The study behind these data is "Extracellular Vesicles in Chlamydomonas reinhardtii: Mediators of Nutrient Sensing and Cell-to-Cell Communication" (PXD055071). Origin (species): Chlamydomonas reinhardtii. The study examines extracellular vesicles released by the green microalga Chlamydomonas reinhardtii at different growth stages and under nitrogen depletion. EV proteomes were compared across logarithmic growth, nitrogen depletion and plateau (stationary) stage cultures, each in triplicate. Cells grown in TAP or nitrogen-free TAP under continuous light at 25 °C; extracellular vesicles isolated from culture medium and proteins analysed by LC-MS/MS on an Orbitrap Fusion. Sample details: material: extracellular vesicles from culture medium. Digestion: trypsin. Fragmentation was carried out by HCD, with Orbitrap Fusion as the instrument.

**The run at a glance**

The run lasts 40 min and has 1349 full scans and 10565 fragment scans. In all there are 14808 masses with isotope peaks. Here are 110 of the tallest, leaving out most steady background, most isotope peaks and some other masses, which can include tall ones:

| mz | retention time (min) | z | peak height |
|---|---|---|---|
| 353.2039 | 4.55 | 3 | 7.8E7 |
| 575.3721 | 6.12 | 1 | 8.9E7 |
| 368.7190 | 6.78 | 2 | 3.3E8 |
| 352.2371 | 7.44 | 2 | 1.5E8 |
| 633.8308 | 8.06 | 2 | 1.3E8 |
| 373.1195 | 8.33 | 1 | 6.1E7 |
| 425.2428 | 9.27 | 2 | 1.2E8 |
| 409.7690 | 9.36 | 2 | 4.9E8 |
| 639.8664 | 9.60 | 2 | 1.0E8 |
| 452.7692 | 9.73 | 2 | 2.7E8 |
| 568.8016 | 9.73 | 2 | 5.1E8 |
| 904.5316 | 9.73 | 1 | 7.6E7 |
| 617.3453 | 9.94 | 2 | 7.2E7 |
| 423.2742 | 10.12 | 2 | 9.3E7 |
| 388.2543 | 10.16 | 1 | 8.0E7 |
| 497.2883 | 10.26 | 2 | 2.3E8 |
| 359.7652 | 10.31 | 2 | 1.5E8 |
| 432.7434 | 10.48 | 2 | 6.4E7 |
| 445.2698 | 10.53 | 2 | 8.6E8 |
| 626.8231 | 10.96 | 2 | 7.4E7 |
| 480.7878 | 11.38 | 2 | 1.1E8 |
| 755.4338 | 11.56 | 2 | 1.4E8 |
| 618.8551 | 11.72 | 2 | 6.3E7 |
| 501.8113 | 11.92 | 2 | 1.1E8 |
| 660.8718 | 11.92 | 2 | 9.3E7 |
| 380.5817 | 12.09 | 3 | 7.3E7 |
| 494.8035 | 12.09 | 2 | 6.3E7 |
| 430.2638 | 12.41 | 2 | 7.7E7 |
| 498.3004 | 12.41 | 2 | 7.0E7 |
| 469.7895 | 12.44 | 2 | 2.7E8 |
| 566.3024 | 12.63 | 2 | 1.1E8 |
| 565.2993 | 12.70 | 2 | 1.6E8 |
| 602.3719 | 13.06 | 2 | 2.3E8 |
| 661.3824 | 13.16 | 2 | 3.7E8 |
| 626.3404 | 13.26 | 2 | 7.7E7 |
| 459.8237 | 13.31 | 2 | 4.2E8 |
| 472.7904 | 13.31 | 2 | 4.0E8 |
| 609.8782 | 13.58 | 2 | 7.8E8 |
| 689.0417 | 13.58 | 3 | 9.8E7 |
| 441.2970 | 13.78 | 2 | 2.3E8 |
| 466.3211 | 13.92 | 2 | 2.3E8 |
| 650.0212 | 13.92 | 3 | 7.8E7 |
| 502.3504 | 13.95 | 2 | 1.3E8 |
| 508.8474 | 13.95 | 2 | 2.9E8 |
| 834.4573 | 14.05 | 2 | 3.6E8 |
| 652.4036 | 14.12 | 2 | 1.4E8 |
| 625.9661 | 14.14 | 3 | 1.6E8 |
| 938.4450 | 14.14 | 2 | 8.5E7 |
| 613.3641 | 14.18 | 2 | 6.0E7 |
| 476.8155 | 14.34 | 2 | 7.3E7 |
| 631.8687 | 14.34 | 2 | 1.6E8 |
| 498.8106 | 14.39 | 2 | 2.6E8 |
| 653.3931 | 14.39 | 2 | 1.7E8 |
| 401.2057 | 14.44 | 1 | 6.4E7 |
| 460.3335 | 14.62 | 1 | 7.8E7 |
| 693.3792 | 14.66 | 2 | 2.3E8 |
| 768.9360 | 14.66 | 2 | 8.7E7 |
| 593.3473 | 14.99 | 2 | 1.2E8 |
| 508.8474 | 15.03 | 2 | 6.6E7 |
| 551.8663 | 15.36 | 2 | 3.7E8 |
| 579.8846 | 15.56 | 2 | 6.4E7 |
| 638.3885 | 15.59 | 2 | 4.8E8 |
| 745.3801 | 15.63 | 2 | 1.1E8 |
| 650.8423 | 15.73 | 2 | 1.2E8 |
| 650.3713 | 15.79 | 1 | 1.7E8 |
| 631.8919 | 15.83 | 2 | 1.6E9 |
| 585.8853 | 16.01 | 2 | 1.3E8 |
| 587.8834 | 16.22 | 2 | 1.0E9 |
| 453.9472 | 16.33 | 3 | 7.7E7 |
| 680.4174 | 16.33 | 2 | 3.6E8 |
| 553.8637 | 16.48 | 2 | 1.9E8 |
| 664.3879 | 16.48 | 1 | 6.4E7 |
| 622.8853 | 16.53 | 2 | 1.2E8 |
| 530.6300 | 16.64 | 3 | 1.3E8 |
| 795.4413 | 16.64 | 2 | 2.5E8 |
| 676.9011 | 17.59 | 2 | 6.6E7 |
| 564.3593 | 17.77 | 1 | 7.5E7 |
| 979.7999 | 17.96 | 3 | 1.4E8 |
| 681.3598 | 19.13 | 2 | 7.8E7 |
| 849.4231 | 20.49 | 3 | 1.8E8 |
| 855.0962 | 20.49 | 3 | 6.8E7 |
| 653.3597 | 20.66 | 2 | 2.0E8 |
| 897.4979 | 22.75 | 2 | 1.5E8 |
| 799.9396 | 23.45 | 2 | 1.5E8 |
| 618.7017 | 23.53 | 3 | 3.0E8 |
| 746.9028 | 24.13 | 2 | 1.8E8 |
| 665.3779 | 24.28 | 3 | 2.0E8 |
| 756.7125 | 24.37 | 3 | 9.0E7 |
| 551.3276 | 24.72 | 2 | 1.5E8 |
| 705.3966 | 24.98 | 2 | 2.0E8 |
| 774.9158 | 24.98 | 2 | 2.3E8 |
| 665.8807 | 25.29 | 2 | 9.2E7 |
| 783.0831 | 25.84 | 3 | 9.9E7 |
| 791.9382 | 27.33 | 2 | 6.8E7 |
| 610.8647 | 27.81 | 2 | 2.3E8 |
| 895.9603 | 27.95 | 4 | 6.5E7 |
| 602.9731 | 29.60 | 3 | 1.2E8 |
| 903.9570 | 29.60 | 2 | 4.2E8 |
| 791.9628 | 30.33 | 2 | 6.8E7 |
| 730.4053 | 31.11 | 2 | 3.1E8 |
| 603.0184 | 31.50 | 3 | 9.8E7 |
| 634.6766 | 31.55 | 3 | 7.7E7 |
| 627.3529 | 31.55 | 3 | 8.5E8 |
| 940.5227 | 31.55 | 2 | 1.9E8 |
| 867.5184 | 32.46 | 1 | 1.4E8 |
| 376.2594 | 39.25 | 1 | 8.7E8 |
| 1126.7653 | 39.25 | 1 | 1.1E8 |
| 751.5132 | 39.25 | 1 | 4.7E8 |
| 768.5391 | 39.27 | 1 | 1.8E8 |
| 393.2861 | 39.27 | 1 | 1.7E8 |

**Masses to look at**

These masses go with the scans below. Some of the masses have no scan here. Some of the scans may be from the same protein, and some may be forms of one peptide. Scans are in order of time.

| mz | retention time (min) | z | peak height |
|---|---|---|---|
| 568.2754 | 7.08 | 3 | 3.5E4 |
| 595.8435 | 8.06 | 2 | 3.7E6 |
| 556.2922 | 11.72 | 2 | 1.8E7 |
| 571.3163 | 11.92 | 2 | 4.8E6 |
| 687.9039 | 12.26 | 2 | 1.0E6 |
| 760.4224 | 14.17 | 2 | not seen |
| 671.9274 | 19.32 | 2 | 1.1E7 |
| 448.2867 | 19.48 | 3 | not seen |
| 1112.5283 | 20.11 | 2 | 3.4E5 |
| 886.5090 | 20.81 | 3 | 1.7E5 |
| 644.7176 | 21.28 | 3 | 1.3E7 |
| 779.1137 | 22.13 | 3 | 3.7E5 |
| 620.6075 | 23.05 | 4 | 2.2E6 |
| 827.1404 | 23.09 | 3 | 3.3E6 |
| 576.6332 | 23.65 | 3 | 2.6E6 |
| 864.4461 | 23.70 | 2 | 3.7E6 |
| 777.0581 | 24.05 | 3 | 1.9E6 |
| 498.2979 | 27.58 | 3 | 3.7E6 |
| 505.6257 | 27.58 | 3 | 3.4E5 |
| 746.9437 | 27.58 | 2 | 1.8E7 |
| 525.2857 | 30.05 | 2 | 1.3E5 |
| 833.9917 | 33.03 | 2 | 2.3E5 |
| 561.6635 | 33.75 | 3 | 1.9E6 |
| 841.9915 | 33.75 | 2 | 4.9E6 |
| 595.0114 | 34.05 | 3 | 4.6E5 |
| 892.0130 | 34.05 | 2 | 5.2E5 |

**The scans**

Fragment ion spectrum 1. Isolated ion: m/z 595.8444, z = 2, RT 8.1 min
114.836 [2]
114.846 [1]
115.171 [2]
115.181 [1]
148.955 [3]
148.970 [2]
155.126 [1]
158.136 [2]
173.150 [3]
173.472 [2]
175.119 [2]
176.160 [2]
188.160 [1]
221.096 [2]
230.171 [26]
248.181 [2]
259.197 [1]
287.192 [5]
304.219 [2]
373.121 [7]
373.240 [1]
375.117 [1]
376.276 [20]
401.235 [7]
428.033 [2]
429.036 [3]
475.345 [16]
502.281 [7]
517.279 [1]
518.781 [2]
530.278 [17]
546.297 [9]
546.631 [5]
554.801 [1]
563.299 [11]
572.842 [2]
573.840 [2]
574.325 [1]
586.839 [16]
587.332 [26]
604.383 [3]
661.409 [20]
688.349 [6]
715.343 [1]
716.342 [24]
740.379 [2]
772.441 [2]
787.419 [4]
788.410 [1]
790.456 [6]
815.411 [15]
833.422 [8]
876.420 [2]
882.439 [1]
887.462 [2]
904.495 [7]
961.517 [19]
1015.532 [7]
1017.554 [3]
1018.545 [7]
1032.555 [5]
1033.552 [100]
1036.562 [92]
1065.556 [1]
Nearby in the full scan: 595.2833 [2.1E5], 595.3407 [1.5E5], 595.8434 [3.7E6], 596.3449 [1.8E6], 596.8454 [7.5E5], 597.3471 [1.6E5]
ID: [+229.1629]-GNEGEVK[+229.1629], 95%
Protein: Plasma membrane ATPase (PMA2, Q93Z22)
Fragment matches: 230.171: whole tag, 259.197: a1, 287.192: b1, 373.240: a2, 376.276: y1, 401.235: b2, 475.345: y2, 502.281: a3, 530.278: b3, 586.839: precursor-H2O^2+, 587.332: precursor-NH3^2+, 604.383: y3, 661.409: y4, 688.349: a5, 716.342: b5, 772.441: y5-H2O, 787.419: a6, 790.456: y5, 815.411: b6, 887.462: y6-NH3, 904.495: y6

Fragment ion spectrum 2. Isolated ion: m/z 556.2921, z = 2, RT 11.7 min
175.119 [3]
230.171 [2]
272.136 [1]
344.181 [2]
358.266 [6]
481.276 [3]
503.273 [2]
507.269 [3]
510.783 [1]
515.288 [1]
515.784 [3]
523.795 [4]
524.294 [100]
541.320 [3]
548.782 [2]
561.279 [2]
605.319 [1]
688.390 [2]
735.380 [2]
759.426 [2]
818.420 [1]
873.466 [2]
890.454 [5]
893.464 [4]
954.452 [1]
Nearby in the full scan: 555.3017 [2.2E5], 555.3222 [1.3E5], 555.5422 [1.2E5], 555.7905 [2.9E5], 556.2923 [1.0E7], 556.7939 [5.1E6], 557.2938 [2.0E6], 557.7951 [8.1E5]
ID: [+229.1629]-M[+15.9949]VEFANR, 90%
Protein: Plasma membrane ATPase (PMA2, Q93Z22)
Fragment matches: 175.119: y1, 230.171: whole tag, 272.136: y2-NH3, 507.269: y4, 524.294: precursor-CH4SO^2+, 541.320: b3-CH4SO, 605.319: b3, 688.390: b4-CH4SO, 735.380: y6, 759.426: b5-CH4SO, 873.466: b6-CH4SO

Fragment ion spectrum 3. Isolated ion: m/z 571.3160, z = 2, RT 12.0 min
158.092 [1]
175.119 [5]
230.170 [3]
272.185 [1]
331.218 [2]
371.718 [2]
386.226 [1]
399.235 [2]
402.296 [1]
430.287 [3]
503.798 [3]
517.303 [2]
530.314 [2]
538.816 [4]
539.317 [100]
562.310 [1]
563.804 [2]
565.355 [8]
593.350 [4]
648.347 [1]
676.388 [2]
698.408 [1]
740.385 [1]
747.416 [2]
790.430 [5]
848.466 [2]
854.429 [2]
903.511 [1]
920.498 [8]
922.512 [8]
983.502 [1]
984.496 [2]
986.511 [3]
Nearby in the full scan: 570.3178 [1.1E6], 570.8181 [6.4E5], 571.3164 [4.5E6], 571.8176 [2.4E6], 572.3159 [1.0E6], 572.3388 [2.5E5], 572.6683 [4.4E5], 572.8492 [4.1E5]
ID: [+229.1629]-TVYM[+15.9949]NIR, 90%
Protein: Calcium-transporting ATPase (CHLRE_02g145100v5, A0A2K3E3U6)
Fragment matches: 158.092: y1-NH3, 175.119: y1, 230.170: whole tag, 331.218: b1, 430.287: b2, 539.317: precursor-CH4SO^2+, 562.310: precursor-H2O^2+, 565.355: a3, 593.350: b3, 648.347: y5-CH4SO, 676.388: b4-CH4SO, 740.385: b4, 747.416: y6-CH4SO, 790.430: b5-CH4SO, 854.429: b5, 903.511: b6-CH4SO

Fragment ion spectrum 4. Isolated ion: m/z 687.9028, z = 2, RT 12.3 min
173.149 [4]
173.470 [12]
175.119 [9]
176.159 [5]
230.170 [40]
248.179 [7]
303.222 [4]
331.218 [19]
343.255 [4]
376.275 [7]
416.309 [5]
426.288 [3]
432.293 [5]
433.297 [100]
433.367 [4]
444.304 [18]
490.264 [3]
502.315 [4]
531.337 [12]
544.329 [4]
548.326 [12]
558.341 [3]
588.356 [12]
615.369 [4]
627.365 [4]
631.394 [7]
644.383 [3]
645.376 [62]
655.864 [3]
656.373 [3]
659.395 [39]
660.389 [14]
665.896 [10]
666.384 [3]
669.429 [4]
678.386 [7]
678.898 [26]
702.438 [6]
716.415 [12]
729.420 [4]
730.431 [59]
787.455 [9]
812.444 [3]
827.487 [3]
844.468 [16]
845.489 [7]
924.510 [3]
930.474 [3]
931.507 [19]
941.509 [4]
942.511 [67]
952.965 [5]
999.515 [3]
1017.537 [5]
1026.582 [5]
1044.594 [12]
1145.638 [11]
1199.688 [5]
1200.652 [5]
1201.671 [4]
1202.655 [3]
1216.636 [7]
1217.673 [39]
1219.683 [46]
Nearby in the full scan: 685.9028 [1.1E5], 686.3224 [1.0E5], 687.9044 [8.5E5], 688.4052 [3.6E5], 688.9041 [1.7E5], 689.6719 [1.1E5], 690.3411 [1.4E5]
ID: [+229.1629]-TLSGAAPDGK[+229.1629], 99%
Protein: Calcium-transporting ATPase (CHLRE_02g145100v5, A0A2K3E3U6)
Fragment matches: 230.170: whole tag, 303.222: a1, 331.218: b1, 376.275: y1, 416.309: a2, 426.288: b2-H2O, 433.297: y2, 444.304: b2, 531.337: b3, 548.326: y3, 588.356: b4, 627.365: y4-H2O, 631.394: a5, 645.376: y4, 659.395: b5, 678.898: precursor-H2O^2+, 702.438: a6, 716.415: y5, 730.431: b6, 787.455: y6, 827.487: b7, 844.468: y7, 924.510: b8-H2O, 931.507: y8, 942.511: b8, 1026.582: y9-H2O, 1044.594: y9

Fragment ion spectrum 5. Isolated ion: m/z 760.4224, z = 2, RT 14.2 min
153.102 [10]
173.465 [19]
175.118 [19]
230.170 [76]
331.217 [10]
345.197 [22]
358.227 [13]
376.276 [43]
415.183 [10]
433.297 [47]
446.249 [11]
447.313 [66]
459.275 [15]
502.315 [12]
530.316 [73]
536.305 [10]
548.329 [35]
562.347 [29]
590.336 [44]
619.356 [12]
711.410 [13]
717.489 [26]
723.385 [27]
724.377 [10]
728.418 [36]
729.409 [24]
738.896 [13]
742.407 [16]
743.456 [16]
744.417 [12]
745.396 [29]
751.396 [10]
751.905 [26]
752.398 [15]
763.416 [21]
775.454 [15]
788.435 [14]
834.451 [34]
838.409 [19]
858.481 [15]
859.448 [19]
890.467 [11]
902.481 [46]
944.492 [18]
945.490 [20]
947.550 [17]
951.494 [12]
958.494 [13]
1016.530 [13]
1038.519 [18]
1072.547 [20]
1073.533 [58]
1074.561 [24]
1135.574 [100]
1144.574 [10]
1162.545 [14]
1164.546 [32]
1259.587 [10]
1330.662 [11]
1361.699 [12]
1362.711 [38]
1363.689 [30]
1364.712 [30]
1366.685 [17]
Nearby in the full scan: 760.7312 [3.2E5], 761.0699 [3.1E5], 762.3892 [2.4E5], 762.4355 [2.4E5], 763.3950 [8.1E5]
ID: [+229.1629]-DTLADNVN[+0.9840]AK[+229.1629], 99%
Protein: Plasma membrane ATPase (PMA2, Q93Z22)
Fragment matches: 230.170: whole tag, 345.197: b1, 376.276: y1, 446.249: b2, 447.313: y2, 562.347: y3, 745.396: b5, 751.905: precursor-NH3^2+, 775.454: y5, 859.448: b6, 890.467: y6, 944.492: y7-NH3, 945.490: y7-NH3 iso1, 958.494: b7, 1073.533: b8, 1144.574: b9

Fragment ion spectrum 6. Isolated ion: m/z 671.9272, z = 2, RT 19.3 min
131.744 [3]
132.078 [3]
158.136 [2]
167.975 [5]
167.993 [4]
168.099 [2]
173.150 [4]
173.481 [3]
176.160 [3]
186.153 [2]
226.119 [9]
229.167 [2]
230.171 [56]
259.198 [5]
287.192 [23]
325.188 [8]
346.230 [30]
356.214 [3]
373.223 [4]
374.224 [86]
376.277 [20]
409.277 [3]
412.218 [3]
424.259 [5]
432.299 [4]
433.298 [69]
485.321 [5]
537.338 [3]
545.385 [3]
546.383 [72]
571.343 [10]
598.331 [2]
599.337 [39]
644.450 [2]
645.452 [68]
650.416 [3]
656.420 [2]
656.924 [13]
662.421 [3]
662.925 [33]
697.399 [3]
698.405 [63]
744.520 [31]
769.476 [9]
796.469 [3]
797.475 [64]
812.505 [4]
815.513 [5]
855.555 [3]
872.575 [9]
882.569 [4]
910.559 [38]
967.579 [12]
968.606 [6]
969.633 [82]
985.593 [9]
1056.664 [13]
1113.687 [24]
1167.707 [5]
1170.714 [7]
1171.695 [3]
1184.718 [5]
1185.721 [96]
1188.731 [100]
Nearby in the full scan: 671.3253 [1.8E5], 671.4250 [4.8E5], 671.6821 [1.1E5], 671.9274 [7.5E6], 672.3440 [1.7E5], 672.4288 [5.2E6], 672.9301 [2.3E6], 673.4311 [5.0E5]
ID: [+229.1629]-GSPQVVLGK[+229.1629], 99%
Protein: Plasma membrane ATPase (PMA2, Q93Z22)
Fragment matches: 226.119: int(PQ), 230.171: whole tag, 259.198: a1, 287.192: b1, 325.188: int(PQV), 346.230: a2, 356.214: b2-H2O, 374.224: b2, 376.277: y1, 412.218: int(SPQV), 424.259: int(PQVV), 433.298: y2, 485.321: y7^2+, 537.338: int(PQVVL), 546.383: y3, 571.343: a4, 599.337: b4, 645.452: y4, 662.925: precursor-H2O^2+, 698.405: b5, 744.520: y5, 769.476: a6, 797.475: b6, 855.555: y6-NH3, 872.575: y6, 882.569: a7, 910.559: b7, 967.579: b8, 969.633: y7, 1056.664: y8

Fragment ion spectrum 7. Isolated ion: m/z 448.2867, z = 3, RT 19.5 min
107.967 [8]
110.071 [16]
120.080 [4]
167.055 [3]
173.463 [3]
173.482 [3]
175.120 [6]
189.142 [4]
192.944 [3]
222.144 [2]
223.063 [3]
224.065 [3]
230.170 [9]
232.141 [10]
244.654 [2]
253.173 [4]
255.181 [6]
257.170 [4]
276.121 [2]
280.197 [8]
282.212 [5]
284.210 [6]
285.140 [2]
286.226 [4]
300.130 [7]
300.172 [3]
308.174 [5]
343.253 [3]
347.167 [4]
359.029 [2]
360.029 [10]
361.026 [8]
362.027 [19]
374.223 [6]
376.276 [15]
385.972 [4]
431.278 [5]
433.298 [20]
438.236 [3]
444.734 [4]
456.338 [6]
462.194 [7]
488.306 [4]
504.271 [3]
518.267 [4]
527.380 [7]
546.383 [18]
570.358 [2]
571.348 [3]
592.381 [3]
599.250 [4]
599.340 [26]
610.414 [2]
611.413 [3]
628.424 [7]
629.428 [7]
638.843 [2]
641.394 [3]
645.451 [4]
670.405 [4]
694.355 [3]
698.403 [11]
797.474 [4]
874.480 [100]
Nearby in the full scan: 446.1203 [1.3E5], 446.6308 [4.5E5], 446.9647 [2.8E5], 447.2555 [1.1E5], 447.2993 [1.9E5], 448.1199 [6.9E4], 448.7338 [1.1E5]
Same neutral mass as scan 6, at another charge and at about the same time. Recurring here: that scan's b2, b4, b5, b6, y1, y2, y3 and y4.
ID: [+229.1629]-GSPQVVLGK[+229.1629], 99%
Protein: Plasma membrane ATPase (PMA2, Q93Z22)
Fragment matches: 230.170: whole tag, 374.223: b2, 376.276: y1, 433.298: y2, 546.383: y3, 599.340: b4, 628.424: y4-NH3, 645.451: y4, 670.405: a5, 698.403: b5, 797.474: b6

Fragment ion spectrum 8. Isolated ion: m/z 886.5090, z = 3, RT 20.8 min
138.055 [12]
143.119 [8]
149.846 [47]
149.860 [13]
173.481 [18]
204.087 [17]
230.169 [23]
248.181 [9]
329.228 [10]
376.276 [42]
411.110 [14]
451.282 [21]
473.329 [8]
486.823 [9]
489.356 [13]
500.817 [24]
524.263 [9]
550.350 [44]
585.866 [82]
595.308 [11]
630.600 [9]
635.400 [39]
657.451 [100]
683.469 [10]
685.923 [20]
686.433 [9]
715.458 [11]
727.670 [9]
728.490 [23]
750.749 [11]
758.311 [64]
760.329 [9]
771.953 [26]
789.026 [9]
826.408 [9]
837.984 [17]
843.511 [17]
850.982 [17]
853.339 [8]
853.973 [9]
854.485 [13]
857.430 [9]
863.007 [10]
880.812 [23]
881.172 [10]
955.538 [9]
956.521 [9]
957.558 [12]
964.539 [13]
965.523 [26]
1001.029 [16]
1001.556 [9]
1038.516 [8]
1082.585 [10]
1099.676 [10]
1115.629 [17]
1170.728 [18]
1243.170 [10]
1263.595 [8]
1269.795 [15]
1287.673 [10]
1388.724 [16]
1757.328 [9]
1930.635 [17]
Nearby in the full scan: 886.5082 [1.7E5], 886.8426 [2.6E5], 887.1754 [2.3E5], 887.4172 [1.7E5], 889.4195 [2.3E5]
ID: [+229.1629]-K[+229.1629]QGEVVAVTGDGTNDAPALK[+229.1629], 99%
Protein: Calcium-transporting ATPase (CHLRE_02g145100v5, A0A2K3E3U6)
Fragment matches: 230.169: whole tag, 329.228: y4^2+, 376.276: y1, 451.282: b4^2+, 489.356: y2, 500.817: b5^2+, 550.350: b6^2+, 585.866: b7^2+, 635.400: b8^2+, 657.451: y4, 685.923: b9^2+, 728.490: y5, 771.953: b11^2+, 843.511: y6, 850.982: b13^2+, 956.521: b15-H2O^2+, 957.558: y7, 965.523: b15^2+, 1001.029: b16^2+, 1099.676: b6, 1115.629: y9, 1170.728: b7, 1269.795: b8, 1287.673: y11, 1388.724: y12

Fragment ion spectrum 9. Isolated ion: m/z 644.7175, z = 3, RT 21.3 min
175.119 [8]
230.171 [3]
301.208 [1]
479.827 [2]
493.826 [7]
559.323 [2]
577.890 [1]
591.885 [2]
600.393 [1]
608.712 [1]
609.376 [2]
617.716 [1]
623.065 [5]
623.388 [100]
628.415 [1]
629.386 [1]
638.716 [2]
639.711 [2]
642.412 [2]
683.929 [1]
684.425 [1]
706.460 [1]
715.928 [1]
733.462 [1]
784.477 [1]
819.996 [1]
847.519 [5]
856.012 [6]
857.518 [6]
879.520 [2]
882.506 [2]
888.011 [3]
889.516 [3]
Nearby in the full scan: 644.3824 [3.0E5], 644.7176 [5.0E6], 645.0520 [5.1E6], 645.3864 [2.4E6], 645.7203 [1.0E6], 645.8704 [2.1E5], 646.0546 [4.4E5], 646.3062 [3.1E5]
ID: [+229.1629]-ASIQK[+229.1629]PVTM[+15.9949]VLDR, 90%
Protein: Plasma membrane ATPase (PMA2, Q93Z22)
Fragment matches: 175.119: y1, 230.171: whole tag, 301.208: b1, 493.826: b5^2+, 591.885: b7^2+, 623.388: precursor-CH4SO^3+, 629.386: b4, 638.716: precursor-H2O^3+, 642.412: b8^2+, 715.928: b9^2+, 879.520: b12^2+, 882.506: y8-CH4SO

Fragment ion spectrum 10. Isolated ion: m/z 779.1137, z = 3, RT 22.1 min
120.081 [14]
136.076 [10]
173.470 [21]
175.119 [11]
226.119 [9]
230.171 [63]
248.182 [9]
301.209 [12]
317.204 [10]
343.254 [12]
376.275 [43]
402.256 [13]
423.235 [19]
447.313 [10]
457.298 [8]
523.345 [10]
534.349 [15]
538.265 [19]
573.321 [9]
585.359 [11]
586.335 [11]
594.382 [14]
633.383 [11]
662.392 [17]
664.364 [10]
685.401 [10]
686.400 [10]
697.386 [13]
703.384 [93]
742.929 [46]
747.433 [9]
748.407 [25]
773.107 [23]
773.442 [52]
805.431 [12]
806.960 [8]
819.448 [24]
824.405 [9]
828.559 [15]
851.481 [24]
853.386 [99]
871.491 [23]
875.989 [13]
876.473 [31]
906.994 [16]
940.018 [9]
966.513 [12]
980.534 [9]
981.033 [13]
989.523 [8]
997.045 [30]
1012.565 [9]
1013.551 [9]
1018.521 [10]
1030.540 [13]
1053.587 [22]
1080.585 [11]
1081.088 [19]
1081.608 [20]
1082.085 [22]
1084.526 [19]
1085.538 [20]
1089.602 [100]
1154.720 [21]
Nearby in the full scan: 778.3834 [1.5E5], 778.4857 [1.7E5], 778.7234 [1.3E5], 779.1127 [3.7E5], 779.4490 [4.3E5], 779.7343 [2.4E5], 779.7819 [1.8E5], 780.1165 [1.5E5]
ID: [+229.1629]-LNQINAEK[+229.1629]DQEAFK[+229.1629], 99%
Protein: Calcium-transporting ATPase (CHLRE_02g145100v5, A0A2K3E3U6)
Fragment matches: 120.081: imm(F), 230.171: whole tag, 343.254: b1, 376.275: y1, 457.298: b2, 523.345: y2, 585.359: b3, 594.382: y3, 662.392: y7^2+, 742.929: b9^2+, 773.107: precursor-H2O^3+, 773.442: precursor-NH3^3+, 806.960: b10^2+, 819.448: y10^2+, 851.481: y5, 871.491: b11^2+, 875.989: y11^2+, 906.994: b12^2+, 940.018: y12^2+, 966.513: y6, 980.534: b13^2+, 981.033: b13^2+ iso1, 997.045: y13^2+, 1012.565: b7

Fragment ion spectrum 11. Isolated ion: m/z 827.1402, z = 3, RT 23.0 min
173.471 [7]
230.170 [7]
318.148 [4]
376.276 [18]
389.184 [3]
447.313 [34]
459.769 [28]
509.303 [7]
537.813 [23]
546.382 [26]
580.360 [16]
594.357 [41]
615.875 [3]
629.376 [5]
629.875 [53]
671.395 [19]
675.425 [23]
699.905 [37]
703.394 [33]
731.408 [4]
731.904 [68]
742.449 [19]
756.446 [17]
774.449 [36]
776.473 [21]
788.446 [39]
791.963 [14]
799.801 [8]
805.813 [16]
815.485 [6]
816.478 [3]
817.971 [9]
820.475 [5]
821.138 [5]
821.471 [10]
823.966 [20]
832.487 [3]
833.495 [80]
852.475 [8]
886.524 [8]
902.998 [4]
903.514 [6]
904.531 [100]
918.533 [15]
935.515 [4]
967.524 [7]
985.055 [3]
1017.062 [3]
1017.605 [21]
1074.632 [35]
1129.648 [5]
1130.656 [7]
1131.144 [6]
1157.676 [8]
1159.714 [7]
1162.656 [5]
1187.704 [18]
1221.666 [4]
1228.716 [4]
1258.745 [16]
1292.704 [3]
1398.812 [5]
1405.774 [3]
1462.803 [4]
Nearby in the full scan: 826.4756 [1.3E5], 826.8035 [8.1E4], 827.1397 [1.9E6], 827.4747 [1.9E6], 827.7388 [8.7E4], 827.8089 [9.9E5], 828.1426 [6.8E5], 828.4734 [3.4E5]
ID: [+229.1629]-K[+229.1629]ESDVGLAM[+15.9949]GIAGTEVAK[+229.1629], 99%
Protein: Calcium-transporting ATPase (CHLRE_02g145100v5, A0A2K3E3U6)
Fragment matches: 230.170: whole tag, 318.148: int(M[+15.9949]GI), 376.276: y1, 389.184: int(GLAM[+15.9949]), 447.313: y2, 459.769: b4^2+, 509.303: b5^2+, 537.813: b6^2+, 546.382: y3, 594.357: b7^2+, 629.875: b8^2+, 675.425: y4, 703.394: b9^2+, 731.904: b10^2+, 776.473: y5, 788.446: b11^2+, 805.813: precursor-CH4SO^3+, 815.485: y6-H2O, 821.138: precursor-H2O^3+, 821.471: precursor-NH3^3+, 823.966: b12^2+, 833.495: y6, 852.475: b13^2+, 886.524: y7-H2O, 902.998: b14^2+, 904.531: y7, 918.533: b4, 967.524: b15^2+, 1017.062: b16^2+, 1017.605: b5, 1074.632: b6, 1157.676: y10-CH4SO, 1159.714: a7, 1187.704: b7, 1221.666: y10, 1228.716: y11-CH4SO, 1258.745: b8, 1292.704: y11, 1398.812: y13-CH4SO, 1405.774: b9, 1462.803: b10

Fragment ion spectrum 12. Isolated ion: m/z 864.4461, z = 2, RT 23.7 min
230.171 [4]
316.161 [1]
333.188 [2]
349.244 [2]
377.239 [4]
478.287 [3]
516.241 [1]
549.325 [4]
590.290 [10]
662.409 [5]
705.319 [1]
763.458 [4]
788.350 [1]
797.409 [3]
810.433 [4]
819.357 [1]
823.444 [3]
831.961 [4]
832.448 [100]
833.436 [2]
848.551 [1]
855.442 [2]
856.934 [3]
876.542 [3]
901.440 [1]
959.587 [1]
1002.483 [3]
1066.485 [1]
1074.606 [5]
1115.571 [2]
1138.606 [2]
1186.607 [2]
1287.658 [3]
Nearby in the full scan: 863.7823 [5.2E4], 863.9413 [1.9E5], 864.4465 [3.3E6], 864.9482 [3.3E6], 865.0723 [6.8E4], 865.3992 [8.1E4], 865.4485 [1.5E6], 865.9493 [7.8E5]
ID: [+229.1629]-FTAITLM[+15.9949]DQETGR, 99%
Protein: Plasma membrane ATPase (PMA2, Q93Z22)
Fragment matches: 230.171: whole tag, 316.161: y3-NH3, 333.188: y3, 349.244: a1, 377.239: b1, 478.287: b2, 549.325: b3, 590.290: y5, 662.409: b4, 705.319: y6, 763.458: b5, 788.350: y7-CH4SO, 832.448: precursor-CH4SO^2+, 848.551: a6, 855.442: precursor-H2O^2+, 876.542: b6, 901.440: y8-CH4SO, 1002.483: y9-CH4SO, 1066.485: y9, 1074.606: b8-CH4SO, 1115.571: y10-CH4SO, 1138.606: b8, 1186.607: y11-CH4SO, 1287.658: y12-CH4SO

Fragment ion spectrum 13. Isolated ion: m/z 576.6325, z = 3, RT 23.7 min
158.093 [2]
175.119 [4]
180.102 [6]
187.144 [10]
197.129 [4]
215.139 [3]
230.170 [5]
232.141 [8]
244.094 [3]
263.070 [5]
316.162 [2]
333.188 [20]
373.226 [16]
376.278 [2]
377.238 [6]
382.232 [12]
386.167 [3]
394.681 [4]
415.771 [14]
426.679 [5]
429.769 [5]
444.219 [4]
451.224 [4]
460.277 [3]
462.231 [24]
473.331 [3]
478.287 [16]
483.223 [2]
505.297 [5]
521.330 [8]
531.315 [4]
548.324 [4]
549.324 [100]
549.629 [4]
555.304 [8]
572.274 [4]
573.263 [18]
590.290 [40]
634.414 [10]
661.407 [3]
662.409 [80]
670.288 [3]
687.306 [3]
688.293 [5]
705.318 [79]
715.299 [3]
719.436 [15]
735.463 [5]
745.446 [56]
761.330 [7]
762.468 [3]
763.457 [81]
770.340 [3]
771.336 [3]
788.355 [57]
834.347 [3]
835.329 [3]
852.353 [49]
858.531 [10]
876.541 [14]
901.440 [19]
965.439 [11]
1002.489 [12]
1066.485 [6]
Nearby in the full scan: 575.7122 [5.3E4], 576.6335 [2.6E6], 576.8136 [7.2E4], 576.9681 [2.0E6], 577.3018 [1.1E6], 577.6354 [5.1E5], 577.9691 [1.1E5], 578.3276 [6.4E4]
Same neutral mass as scan 12, in a different charge state and at about the same time. The peaks in common include that scan's b3, b4, b5, b6, y3, y5, y6 and y9.
ID: [+229.1629]-FTAITLM[+15.9949]DQETGR, 99%
Protein: Plasma membrane ATPase (PMA2, Q93Z22)
Fragment matches: 158.093: y1-NH3, 175.119: y1, 187.144: int(IT-CO), 197.129: int(IT-H2O), 215.139: int(IT), 230.170: whole tag, 232.141: y2, 244.094: int(DQ), 263.070: int(M[+15.9949]D), 316.162: y3-NH3, 333.188: y3, 377.238: b1, 394.681: y7-CH4SO^2+, 426.679: y7^2+, 444.219: y4-H2O, 451.224: y12^3+, 460.277: b2-H2O, 462.231: y4, 478.287: b2, 483.223: y8^2+, 521.330: a3, 531.315: b3-H2O, 549.324: b3, 555.304: precursor-CH4SO^3+, 572.274: y5-H2O, 573.263: y5-NH3, 590.290: y5, 634.414: a4, 662.409: b4, 687.306: y6-H2O, 688.293: y6-NH3, 705.318: y6, 735.463: a5, 745.446: b5-H2O, 763.457: b5, 788.355: y7-CH4SO, 834.347: y7-H2O, 835.329: y7-NH3, 852.353: y7, 858.531: b6-H2O, 876.541: b6, 901.440: y8-CH4SO, 965.439: y8, 1002.489: y9-CH4SO, 1066.485: y9

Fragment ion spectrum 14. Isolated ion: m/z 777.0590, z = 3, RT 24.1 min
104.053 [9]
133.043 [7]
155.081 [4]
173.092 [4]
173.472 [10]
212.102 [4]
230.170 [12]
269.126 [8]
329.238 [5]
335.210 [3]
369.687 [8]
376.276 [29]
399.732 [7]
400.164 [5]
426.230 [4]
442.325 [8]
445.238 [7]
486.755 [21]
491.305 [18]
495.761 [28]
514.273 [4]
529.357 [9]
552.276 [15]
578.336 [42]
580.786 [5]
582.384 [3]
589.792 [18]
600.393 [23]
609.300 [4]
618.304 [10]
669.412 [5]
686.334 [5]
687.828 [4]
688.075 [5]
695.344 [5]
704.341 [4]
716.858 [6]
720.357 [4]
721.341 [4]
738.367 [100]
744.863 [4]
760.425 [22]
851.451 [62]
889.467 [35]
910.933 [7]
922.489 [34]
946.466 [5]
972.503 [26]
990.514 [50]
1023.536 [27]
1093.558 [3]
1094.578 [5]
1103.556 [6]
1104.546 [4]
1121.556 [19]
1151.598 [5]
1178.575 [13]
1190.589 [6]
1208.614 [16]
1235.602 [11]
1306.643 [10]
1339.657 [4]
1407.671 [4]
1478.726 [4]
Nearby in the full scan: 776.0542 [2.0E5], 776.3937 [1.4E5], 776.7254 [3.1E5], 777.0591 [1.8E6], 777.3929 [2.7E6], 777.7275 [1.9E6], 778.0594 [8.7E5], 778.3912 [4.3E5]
ID: [+229.1629]-VLSAC[+57.0215]ETMGGATAIC[+57.0215]SDK[+229.1629], 99%
Protein: Calcium-transporting ATPase (CHLRE_02g145100v5, A0A2K3E3U6)
Fragment matches: 104.053: imm(M), 133.043: imm(C(cam)), 155.081: int(AT-H2O), 173.092: int(AT), 230.170: whole tag, 329.238: b1, 369.687: y4^2+, 376.276: y1, 426.230: y5^2+, 442.325: b2, 491.305: y2, 529.357: b3, 578.336: y3, 582.384: b4-H2O, 600.393: b4, 720.357: y4-H2O, 721.341: y4-NH3, 738.367: y4, 760.425: b5, 851.451: y5, 889.467: b6, 922.489: y6, 972.503: b7-H2O, 990.514: b7, 1023.536: y7, 1093.558: a8, 1094.578: y8, 1121.556: b8, 1151.598: y9, 1178.575: b9, 1208.614: y10, 1235.602: b10, 1306.643: b11, 1339.657: y11, 1407.671: b12, 1478.726: b13

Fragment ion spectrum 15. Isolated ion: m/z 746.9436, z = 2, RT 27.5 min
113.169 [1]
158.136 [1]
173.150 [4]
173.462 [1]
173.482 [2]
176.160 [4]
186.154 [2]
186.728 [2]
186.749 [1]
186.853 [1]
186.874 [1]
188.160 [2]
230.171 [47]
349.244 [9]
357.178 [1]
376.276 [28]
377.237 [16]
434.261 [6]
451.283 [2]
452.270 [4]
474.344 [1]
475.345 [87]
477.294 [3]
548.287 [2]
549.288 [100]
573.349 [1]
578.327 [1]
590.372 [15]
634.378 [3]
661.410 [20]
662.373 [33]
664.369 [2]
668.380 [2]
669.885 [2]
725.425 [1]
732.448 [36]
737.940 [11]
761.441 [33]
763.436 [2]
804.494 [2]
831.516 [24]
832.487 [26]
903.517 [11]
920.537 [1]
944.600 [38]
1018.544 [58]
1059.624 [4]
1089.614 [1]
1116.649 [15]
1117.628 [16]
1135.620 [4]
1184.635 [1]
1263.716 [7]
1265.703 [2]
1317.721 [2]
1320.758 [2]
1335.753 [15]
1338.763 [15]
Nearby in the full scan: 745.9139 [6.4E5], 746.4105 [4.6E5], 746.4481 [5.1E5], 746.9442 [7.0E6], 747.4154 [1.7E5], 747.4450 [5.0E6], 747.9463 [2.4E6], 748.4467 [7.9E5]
ID: [+229.1629]-FGDIVAADVK[+229.1629], 99%
Protein: Plasma membrane ATPase (PMA2, Q93Z22)
Fragment matches: 230.171: whole tag, 349.244: a1, 357.178: int(VAAD), 376.276: y1, 377.237: b1, 434.261: b2, 475.345: y2, 549.288: b3, 573.349: y3-NH3, 590.372: y3, 634.378: a4, 661.410: y4, 662.373: b4, 732.448: y5, 737.940: precursor-H2O^2+, 761.441: b5, 831.516: y6, 903.517: b7, 944.600: y7, 1018.544: b8, 1059.624: y8, 1116.649: y9

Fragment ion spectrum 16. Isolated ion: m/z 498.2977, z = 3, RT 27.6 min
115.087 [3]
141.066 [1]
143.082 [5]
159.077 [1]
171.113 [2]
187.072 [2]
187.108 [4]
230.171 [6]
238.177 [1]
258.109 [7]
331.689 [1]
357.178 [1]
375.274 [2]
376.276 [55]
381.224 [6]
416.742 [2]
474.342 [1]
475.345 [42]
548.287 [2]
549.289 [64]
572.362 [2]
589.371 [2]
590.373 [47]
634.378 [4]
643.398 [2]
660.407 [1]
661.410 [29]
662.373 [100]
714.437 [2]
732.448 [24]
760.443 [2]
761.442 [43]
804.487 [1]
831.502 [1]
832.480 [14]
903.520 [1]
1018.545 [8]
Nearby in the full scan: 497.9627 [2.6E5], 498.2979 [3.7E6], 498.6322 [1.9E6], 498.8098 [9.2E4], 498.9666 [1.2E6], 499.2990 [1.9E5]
Same neutral mass as scan 15, at another charge and at about the same time. Recurring here: that scan's b5, b7, b8, y1, y2, y3, y4 and y5.
ID: [+229.1629]-FGDIVAADVK[+229.1629], 99%
Protein: Plasma membrane ATPase (PMA2, Q93Z22)
Fragment matches: 115.087: int(AA-CO), 143.082: int(AA), 159.077: int(AD-CO), 171.113: int(VA), 187.072: int(AD), 230.171: whole tag, 238.177: y2^2+, 258.109: int(AAD), 357.178: int(VAAD), 376.276: y1, 475.345: y2, 549.289: b3, 572.362: y3-H2O, 590.373: y3, 634.378: a4, 643.398: y4-H2O, 661.410: y4, 662.373: b4, 714.437: y5-H2O, 732.448: y5, 761.442: b5, 804.487: a6, 832.480: b6, 903.520: b7, 1018.545: b8

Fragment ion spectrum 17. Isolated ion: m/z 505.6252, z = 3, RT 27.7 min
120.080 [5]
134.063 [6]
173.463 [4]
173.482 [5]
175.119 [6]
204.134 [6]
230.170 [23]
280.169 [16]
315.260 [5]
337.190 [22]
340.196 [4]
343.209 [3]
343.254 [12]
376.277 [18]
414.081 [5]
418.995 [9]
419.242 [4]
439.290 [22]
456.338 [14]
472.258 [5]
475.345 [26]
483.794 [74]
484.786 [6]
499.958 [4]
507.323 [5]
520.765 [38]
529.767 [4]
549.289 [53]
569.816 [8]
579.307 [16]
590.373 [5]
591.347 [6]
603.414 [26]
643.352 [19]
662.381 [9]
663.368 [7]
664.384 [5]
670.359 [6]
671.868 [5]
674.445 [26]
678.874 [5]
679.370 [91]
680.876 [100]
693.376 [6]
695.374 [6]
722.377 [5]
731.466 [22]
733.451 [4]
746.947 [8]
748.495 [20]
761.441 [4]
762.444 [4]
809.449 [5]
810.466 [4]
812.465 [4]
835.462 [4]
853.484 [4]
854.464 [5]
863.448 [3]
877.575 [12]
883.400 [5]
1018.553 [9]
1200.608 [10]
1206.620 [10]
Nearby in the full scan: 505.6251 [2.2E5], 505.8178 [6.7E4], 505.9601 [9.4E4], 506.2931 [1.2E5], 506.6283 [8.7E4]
ID: no reliable match

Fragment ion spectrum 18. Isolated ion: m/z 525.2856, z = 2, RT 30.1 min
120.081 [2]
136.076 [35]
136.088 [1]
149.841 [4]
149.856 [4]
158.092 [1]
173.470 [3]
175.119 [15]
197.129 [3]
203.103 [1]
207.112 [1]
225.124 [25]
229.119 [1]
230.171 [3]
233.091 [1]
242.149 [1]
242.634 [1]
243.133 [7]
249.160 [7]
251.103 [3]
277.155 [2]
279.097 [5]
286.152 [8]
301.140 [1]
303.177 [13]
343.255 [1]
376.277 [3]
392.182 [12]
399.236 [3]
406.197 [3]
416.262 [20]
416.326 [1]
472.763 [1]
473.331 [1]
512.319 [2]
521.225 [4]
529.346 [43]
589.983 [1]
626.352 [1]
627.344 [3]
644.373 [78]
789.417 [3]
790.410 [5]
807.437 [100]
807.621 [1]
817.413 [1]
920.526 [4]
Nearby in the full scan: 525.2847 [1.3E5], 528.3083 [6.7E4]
ID: [+42.0106]-SIYDLIQR, 99%
Protein: Uncharacterized protein (CHLRE_02g099000v5, A8I202)
Fragment matches: 136.076: imm(Y), 158.092: y1-NH3, 175.119: y1, 225.124: b2-H2O, 229.119: int(DL), 242.149: int(IQ), 243.133: b2, 249.160: int(IY-CO), 251.103: int(YD-CO), 277.155: int(IY), 279.097: int(YD), 286.152: y2-NH3, 303.177: y2, 392.182: int(IYD), 399.236: y3-NH3, 406.197: b3, 416.262: y3, 512.319: y4-NH3, 521.225: b4, 529.346: y4, 627.344: y5-NH3, 644.373: y5, 790.410: y6-NH3, 807.437: y6, 920.526: y7

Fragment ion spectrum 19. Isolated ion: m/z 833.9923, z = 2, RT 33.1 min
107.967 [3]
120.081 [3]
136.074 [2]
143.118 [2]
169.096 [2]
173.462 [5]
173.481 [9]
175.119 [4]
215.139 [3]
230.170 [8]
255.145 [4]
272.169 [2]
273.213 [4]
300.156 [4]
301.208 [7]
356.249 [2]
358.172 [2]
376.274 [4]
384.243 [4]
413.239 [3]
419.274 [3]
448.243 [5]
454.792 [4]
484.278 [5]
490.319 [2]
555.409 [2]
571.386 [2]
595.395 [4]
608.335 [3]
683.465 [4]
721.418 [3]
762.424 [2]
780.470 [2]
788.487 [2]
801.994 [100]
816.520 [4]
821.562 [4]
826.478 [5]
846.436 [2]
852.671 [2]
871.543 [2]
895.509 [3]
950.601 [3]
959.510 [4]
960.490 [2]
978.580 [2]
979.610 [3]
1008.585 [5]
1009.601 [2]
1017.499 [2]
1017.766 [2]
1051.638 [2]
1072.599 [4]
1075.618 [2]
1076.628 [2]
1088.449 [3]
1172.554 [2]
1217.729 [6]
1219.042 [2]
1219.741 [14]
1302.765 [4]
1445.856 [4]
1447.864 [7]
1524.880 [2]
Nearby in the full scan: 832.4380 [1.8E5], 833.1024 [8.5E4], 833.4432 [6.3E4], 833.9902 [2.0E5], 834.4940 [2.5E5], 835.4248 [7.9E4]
ID: [+229.1629]-AM[+15.9949]PATELIPLLPR, 99%
Protein: Calcium-transporting ATPase (CHLRE_02g145100v5, A0A2K3E3U6)
Fragment matches: 175.119: y1, 230.170: whole tag, 255.145: y2-NH3, 272.169: y2, 273.213: a1, 301.208: b1, 384.243: b2-CH4SO, 448.243: b2, 595.395: y5, 801.994: precursor-CH4SO^2+, 821.562: y7, 846.436: b6, 895.509: b7-CH4SO, 950.601: y8, 959.510: b7, 1051.638: y9, 1072.599: b8, 1219.741: y11

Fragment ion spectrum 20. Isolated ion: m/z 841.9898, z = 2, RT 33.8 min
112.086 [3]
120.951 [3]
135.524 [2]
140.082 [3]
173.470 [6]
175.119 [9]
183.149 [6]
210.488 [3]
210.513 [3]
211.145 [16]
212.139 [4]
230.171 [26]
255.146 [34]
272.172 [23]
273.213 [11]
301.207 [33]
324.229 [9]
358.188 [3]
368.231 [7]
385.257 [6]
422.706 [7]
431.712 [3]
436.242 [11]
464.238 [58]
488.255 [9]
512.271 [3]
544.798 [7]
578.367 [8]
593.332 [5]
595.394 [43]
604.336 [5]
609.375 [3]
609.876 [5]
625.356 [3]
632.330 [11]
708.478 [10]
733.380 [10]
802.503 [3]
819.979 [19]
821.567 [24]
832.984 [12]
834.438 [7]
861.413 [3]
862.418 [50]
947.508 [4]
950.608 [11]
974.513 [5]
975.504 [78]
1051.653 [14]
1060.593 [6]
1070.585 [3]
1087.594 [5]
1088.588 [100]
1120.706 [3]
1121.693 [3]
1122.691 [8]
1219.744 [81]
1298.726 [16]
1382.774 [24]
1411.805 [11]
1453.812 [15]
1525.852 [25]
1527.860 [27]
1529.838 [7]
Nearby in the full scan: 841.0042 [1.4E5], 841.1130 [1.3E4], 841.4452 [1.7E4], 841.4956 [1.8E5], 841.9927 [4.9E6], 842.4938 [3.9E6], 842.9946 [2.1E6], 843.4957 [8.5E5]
Relative to scan 19, the neutral mass is about 15.99 Da heavier. The peaks in common include that scan's b1, y1, y2, y5, y7, y8, y9 and y11. Shifted by that mass: scan 19's b2 to 464.238, b6 to 862.418, b7 to 975.504, b8 to 1088.588.
ID: [+229.1629]-AM[+31.9898]PATELIPLLPR, 90%
Protein: Calcium-transporting ATPase (CHLRE_02g145100v5, A0A2K3E3U6)
Fragment matches: 112.086: imm(R-NH3), 175.119: y1, 183.149: int(IP-CO), 211.145: int(IP), 230.171: whole tag, 255.146: y2-NH3, 272.172: y2, 273.213: a1, 301.207: b1, 324.229: int(LIP), 368.231: y3-NH3, 385.257: y3, 436.242: a2, 464.238: b2, 512.271: int(PATEL), 578.367: y5-NH3, 595.394: y5, 604.336: a4, 625.356: int(PATELI), 632.330: b4, 708.478: y6, 733.380: b5, 821.567: y7, 832.984: precursor-H2O^2+, 862.418: b6, 947.508: a7, 950.608: y8, 975.504: b7, 1051.653: y9, 1060.593: a8, 1070.585: b8-H2O, 1088.588: b8, 1122.691: y10, 1219.744: y11, 1298.726: b10, 1382.774: y12, 1411.805: b11

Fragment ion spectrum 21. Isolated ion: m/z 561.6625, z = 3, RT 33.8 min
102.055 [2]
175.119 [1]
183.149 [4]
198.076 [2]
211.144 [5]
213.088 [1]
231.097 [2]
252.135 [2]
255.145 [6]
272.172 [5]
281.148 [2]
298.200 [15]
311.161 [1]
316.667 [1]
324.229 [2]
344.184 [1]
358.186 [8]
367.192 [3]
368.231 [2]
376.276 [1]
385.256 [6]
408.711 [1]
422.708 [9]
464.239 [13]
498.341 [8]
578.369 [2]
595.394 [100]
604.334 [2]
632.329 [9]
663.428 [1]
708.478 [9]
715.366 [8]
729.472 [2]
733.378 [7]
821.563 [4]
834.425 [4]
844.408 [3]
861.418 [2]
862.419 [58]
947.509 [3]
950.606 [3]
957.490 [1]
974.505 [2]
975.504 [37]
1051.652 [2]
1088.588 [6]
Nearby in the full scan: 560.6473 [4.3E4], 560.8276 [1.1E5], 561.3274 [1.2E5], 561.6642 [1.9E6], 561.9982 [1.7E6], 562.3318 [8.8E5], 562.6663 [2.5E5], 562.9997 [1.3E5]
Same neutral mass as scan 20, in a different charge state and at about the same time. Shared peaks include scan 20's y1, y2, y3, y5, y6, y7, y8 and y9.
ID: [+229.1629]-AM[+31.9898]PATELIPLLPR, 90%
Protein: Calcium-transporting ATPase (CHLRE_02g145100v5, A0A2K3E3U6)
Fragment matches: 102.055: imm(E), 175.119: y1, 183.149: int(IP-CO), 211.144: int(IP), 213.088: int(TE-H2O), 231.097: int(TE), 255.145: y2-NH3, 272.172: y2, 298.200: y5^2+, 324.229: int(LIP), 344.184: int(TEL), 368.231: y3-NH3, 385.256: y3, 464.239: b2, 498.341: y4, 578.369: y5-NH3, 595.394: y5, 604.334: a4, 632.329: b4, 708.478: y6, 715.366: b5-H2O, 733.378: b5, 821.563: y7, 834.425: a6, 844.408: b6-H2O, 862.419: b6, 947.509: a7, 950.606: y8, 957.490: b7-H2O, 975.504: b7, 1051.652: y9, 1088.588: b8

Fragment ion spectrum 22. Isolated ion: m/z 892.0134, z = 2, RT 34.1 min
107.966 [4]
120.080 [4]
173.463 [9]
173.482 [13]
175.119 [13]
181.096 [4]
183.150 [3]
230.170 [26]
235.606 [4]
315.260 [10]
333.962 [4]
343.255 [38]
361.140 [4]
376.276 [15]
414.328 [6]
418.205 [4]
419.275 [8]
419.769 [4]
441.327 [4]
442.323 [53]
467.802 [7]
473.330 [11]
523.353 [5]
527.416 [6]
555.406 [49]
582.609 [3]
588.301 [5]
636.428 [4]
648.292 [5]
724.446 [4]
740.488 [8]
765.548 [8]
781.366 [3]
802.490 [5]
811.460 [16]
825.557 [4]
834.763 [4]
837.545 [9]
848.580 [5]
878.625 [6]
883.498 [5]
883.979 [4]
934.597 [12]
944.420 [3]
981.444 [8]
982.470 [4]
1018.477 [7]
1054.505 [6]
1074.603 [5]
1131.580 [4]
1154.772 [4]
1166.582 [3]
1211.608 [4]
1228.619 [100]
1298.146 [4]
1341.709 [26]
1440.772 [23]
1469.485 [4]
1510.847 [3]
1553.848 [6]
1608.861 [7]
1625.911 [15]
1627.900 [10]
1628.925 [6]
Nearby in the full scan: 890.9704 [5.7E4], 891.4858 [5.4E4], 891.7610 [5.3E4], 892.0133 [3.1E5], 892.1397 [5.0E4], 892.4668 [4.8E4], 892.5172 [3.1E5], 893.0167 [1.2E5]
ID: [+229.1629]-LVIPILQETEQDR, 99%
Protein: SMP-LTD domain-containing protein (CHLRE_01g044650v5, A0A2K3E7M4)
Fragment matches: 175.119: y1, 230.170: whole tag, 315.260: a1, 343.255: b1, 414.328: a2, 418.205: y3, 442.323: b2, 527.416: a3, 555.406: b3, 648.292: y5, 765.548: b5, 878.625: b6, 883.498: precursor-NH3^2+, 1018.477: y8, 1131.580: y9, 1211.608: y10-NH3, 1228.619: y10, 1341.709: y11, 1440.772: y12

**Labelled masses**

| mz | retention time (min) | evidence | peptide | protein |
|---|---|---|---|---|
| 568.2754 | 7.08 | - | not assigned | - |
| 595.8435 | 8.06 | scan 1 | [+229.1629]-GNEGEVK[+229.1629] | PMA2 |
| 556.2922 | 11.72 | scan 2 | [+229.1629]-M[+15.9949]VEFANR | PMA2 |
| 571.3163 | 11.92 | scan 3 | [+229.1629]-TVYM[+15.9949]NIR | Calcium-transporting ATPase (A0A2K3E3U6) |
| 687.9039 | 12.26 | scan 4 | [+229.1629]-TLSGAAPDGK[+229.1629] | Calcium-transporting ATPase (A0A2K3E3U6) |
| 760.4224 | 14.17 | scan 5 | [+229.1629]-DTLADNVN[+0.9840]AK[+229.1629] | PMA2 |
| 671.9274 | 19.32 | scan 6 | [+229.1629]-GSPQVVLGK[+229.1629] | PMA2 |
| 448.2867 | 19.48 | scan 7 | [+229.1629]-GSPQVVLGK[+229.1629] | PMA2 |
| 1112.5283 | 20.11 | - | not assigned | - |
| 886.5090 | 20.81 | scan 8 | [+229.1629]-K[+229.1629]QGEVVAVTGDGTNDAPALK[+229.1629] | Calcium-transporting ATPase (A0A2K3E3U6) |
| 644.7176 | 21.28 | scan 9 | [+229.1629]-ASIQK[+229.1629]PVTM[+15.9949]VLDR | PMA2 |
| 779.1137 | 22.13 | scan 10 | [+229.1629]-LNQINAEK[+229.1629]DQEAFK[+229.1629] | Calcium-transporting ATPase (A0A2K3E3U6) |
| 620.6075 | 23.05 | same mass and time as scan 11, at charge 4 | [+229.1629]-K[+229.1629]ESDVGLAM[+15.9949]GIAGTEVAK[+229.1629] | Calcium-transporting ATPase (A0A2K3E3U6) |
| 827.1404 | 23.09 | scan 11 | [+229.1629]-K[+229.1629]ESDVGLAM[+15.9949]GIAGTEVAK[+229.1629] | Calcium-transporting ATPase (A0A2K3E3U6) |
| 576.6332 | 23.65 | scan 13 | [+229.1629]-FTAITLM[+15.9949]DQETGR | PMA2 |
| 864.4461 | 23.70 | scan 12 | [+229.1629]-FTAITLM[+15.9949]DQETGR | PMA2 |
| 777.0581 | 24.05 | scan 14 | [+229.1629]-VLSAC[+57.0215]ETMGGATAIC[+57.0215]SDK[+229.1629] | Calcium-transporting ATPase (A0A2K3E3U6) |
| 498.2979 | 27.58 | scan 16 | [+229.1629]-FGDIVAADVK[+229.1629] | PMA2 |
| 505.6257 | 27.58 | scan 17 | not assigned | - |
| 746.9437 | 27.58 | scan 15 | [+229.1629]-FGDIVAADVK[+229.1629] | PMA2 |
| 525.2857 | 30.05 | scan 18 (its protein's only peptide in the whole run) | [+42.0106]-SIYDLIQR | Uncharacterized protein (A8I202) (rests on one peptide) |
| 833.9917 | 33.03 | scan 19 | [+229.1629]-AM[+15.9949]PATELIPLLPR | Calcium-transporting ATPase (A0A2K3E3U6) |
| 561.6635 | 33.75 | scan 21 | [+229.1629]-AM[+31.9898]PATELIPLLPR | Calcium-transporting ATPase (A0A2K3E3U6) |
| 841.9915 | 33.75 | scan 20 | [+229.1629]-AM[+31.9898]PATELIPLLPR | Calcium-transporting ATPase (A0A2K3E3U6) |
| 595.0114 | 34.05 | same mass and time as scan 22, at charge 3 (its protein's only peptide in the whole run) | [+229.1629]-LVIPILQETEQDR | SMP-LTD domain-containing protein (A0A2K3E7M4) (rests on one peptide) |
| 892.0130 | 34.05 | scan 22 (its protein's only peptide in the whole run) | [+229.1629]-LVIPILQETEQDR | SMP-LTD domain-containing protein (A0A2K3E7M4) (rests on one peptide) |

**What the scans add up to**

- Scans 1, 2, 5, 6, 7, 9, 12, 13, 15 and 16: 7 peptides of Plasma membrane ATPase (PMA2, Q93Z22). These scans cover residues 2-8, 158-167, 424-436, 443-451, 456-472 and 1010-1022 of its 1081 residues.
- Scans 3, 4, 8, 10, 11, 14, 19, 20 and 21: 7 peptides of Calcium-transporting ATPase (CHLRE_02g145100v5, A0A2K3E3U6). These scans cover residues 29-42, 363-380, 640-652, 673-709, 733-739 and 1085-1094 of its 1184 residues.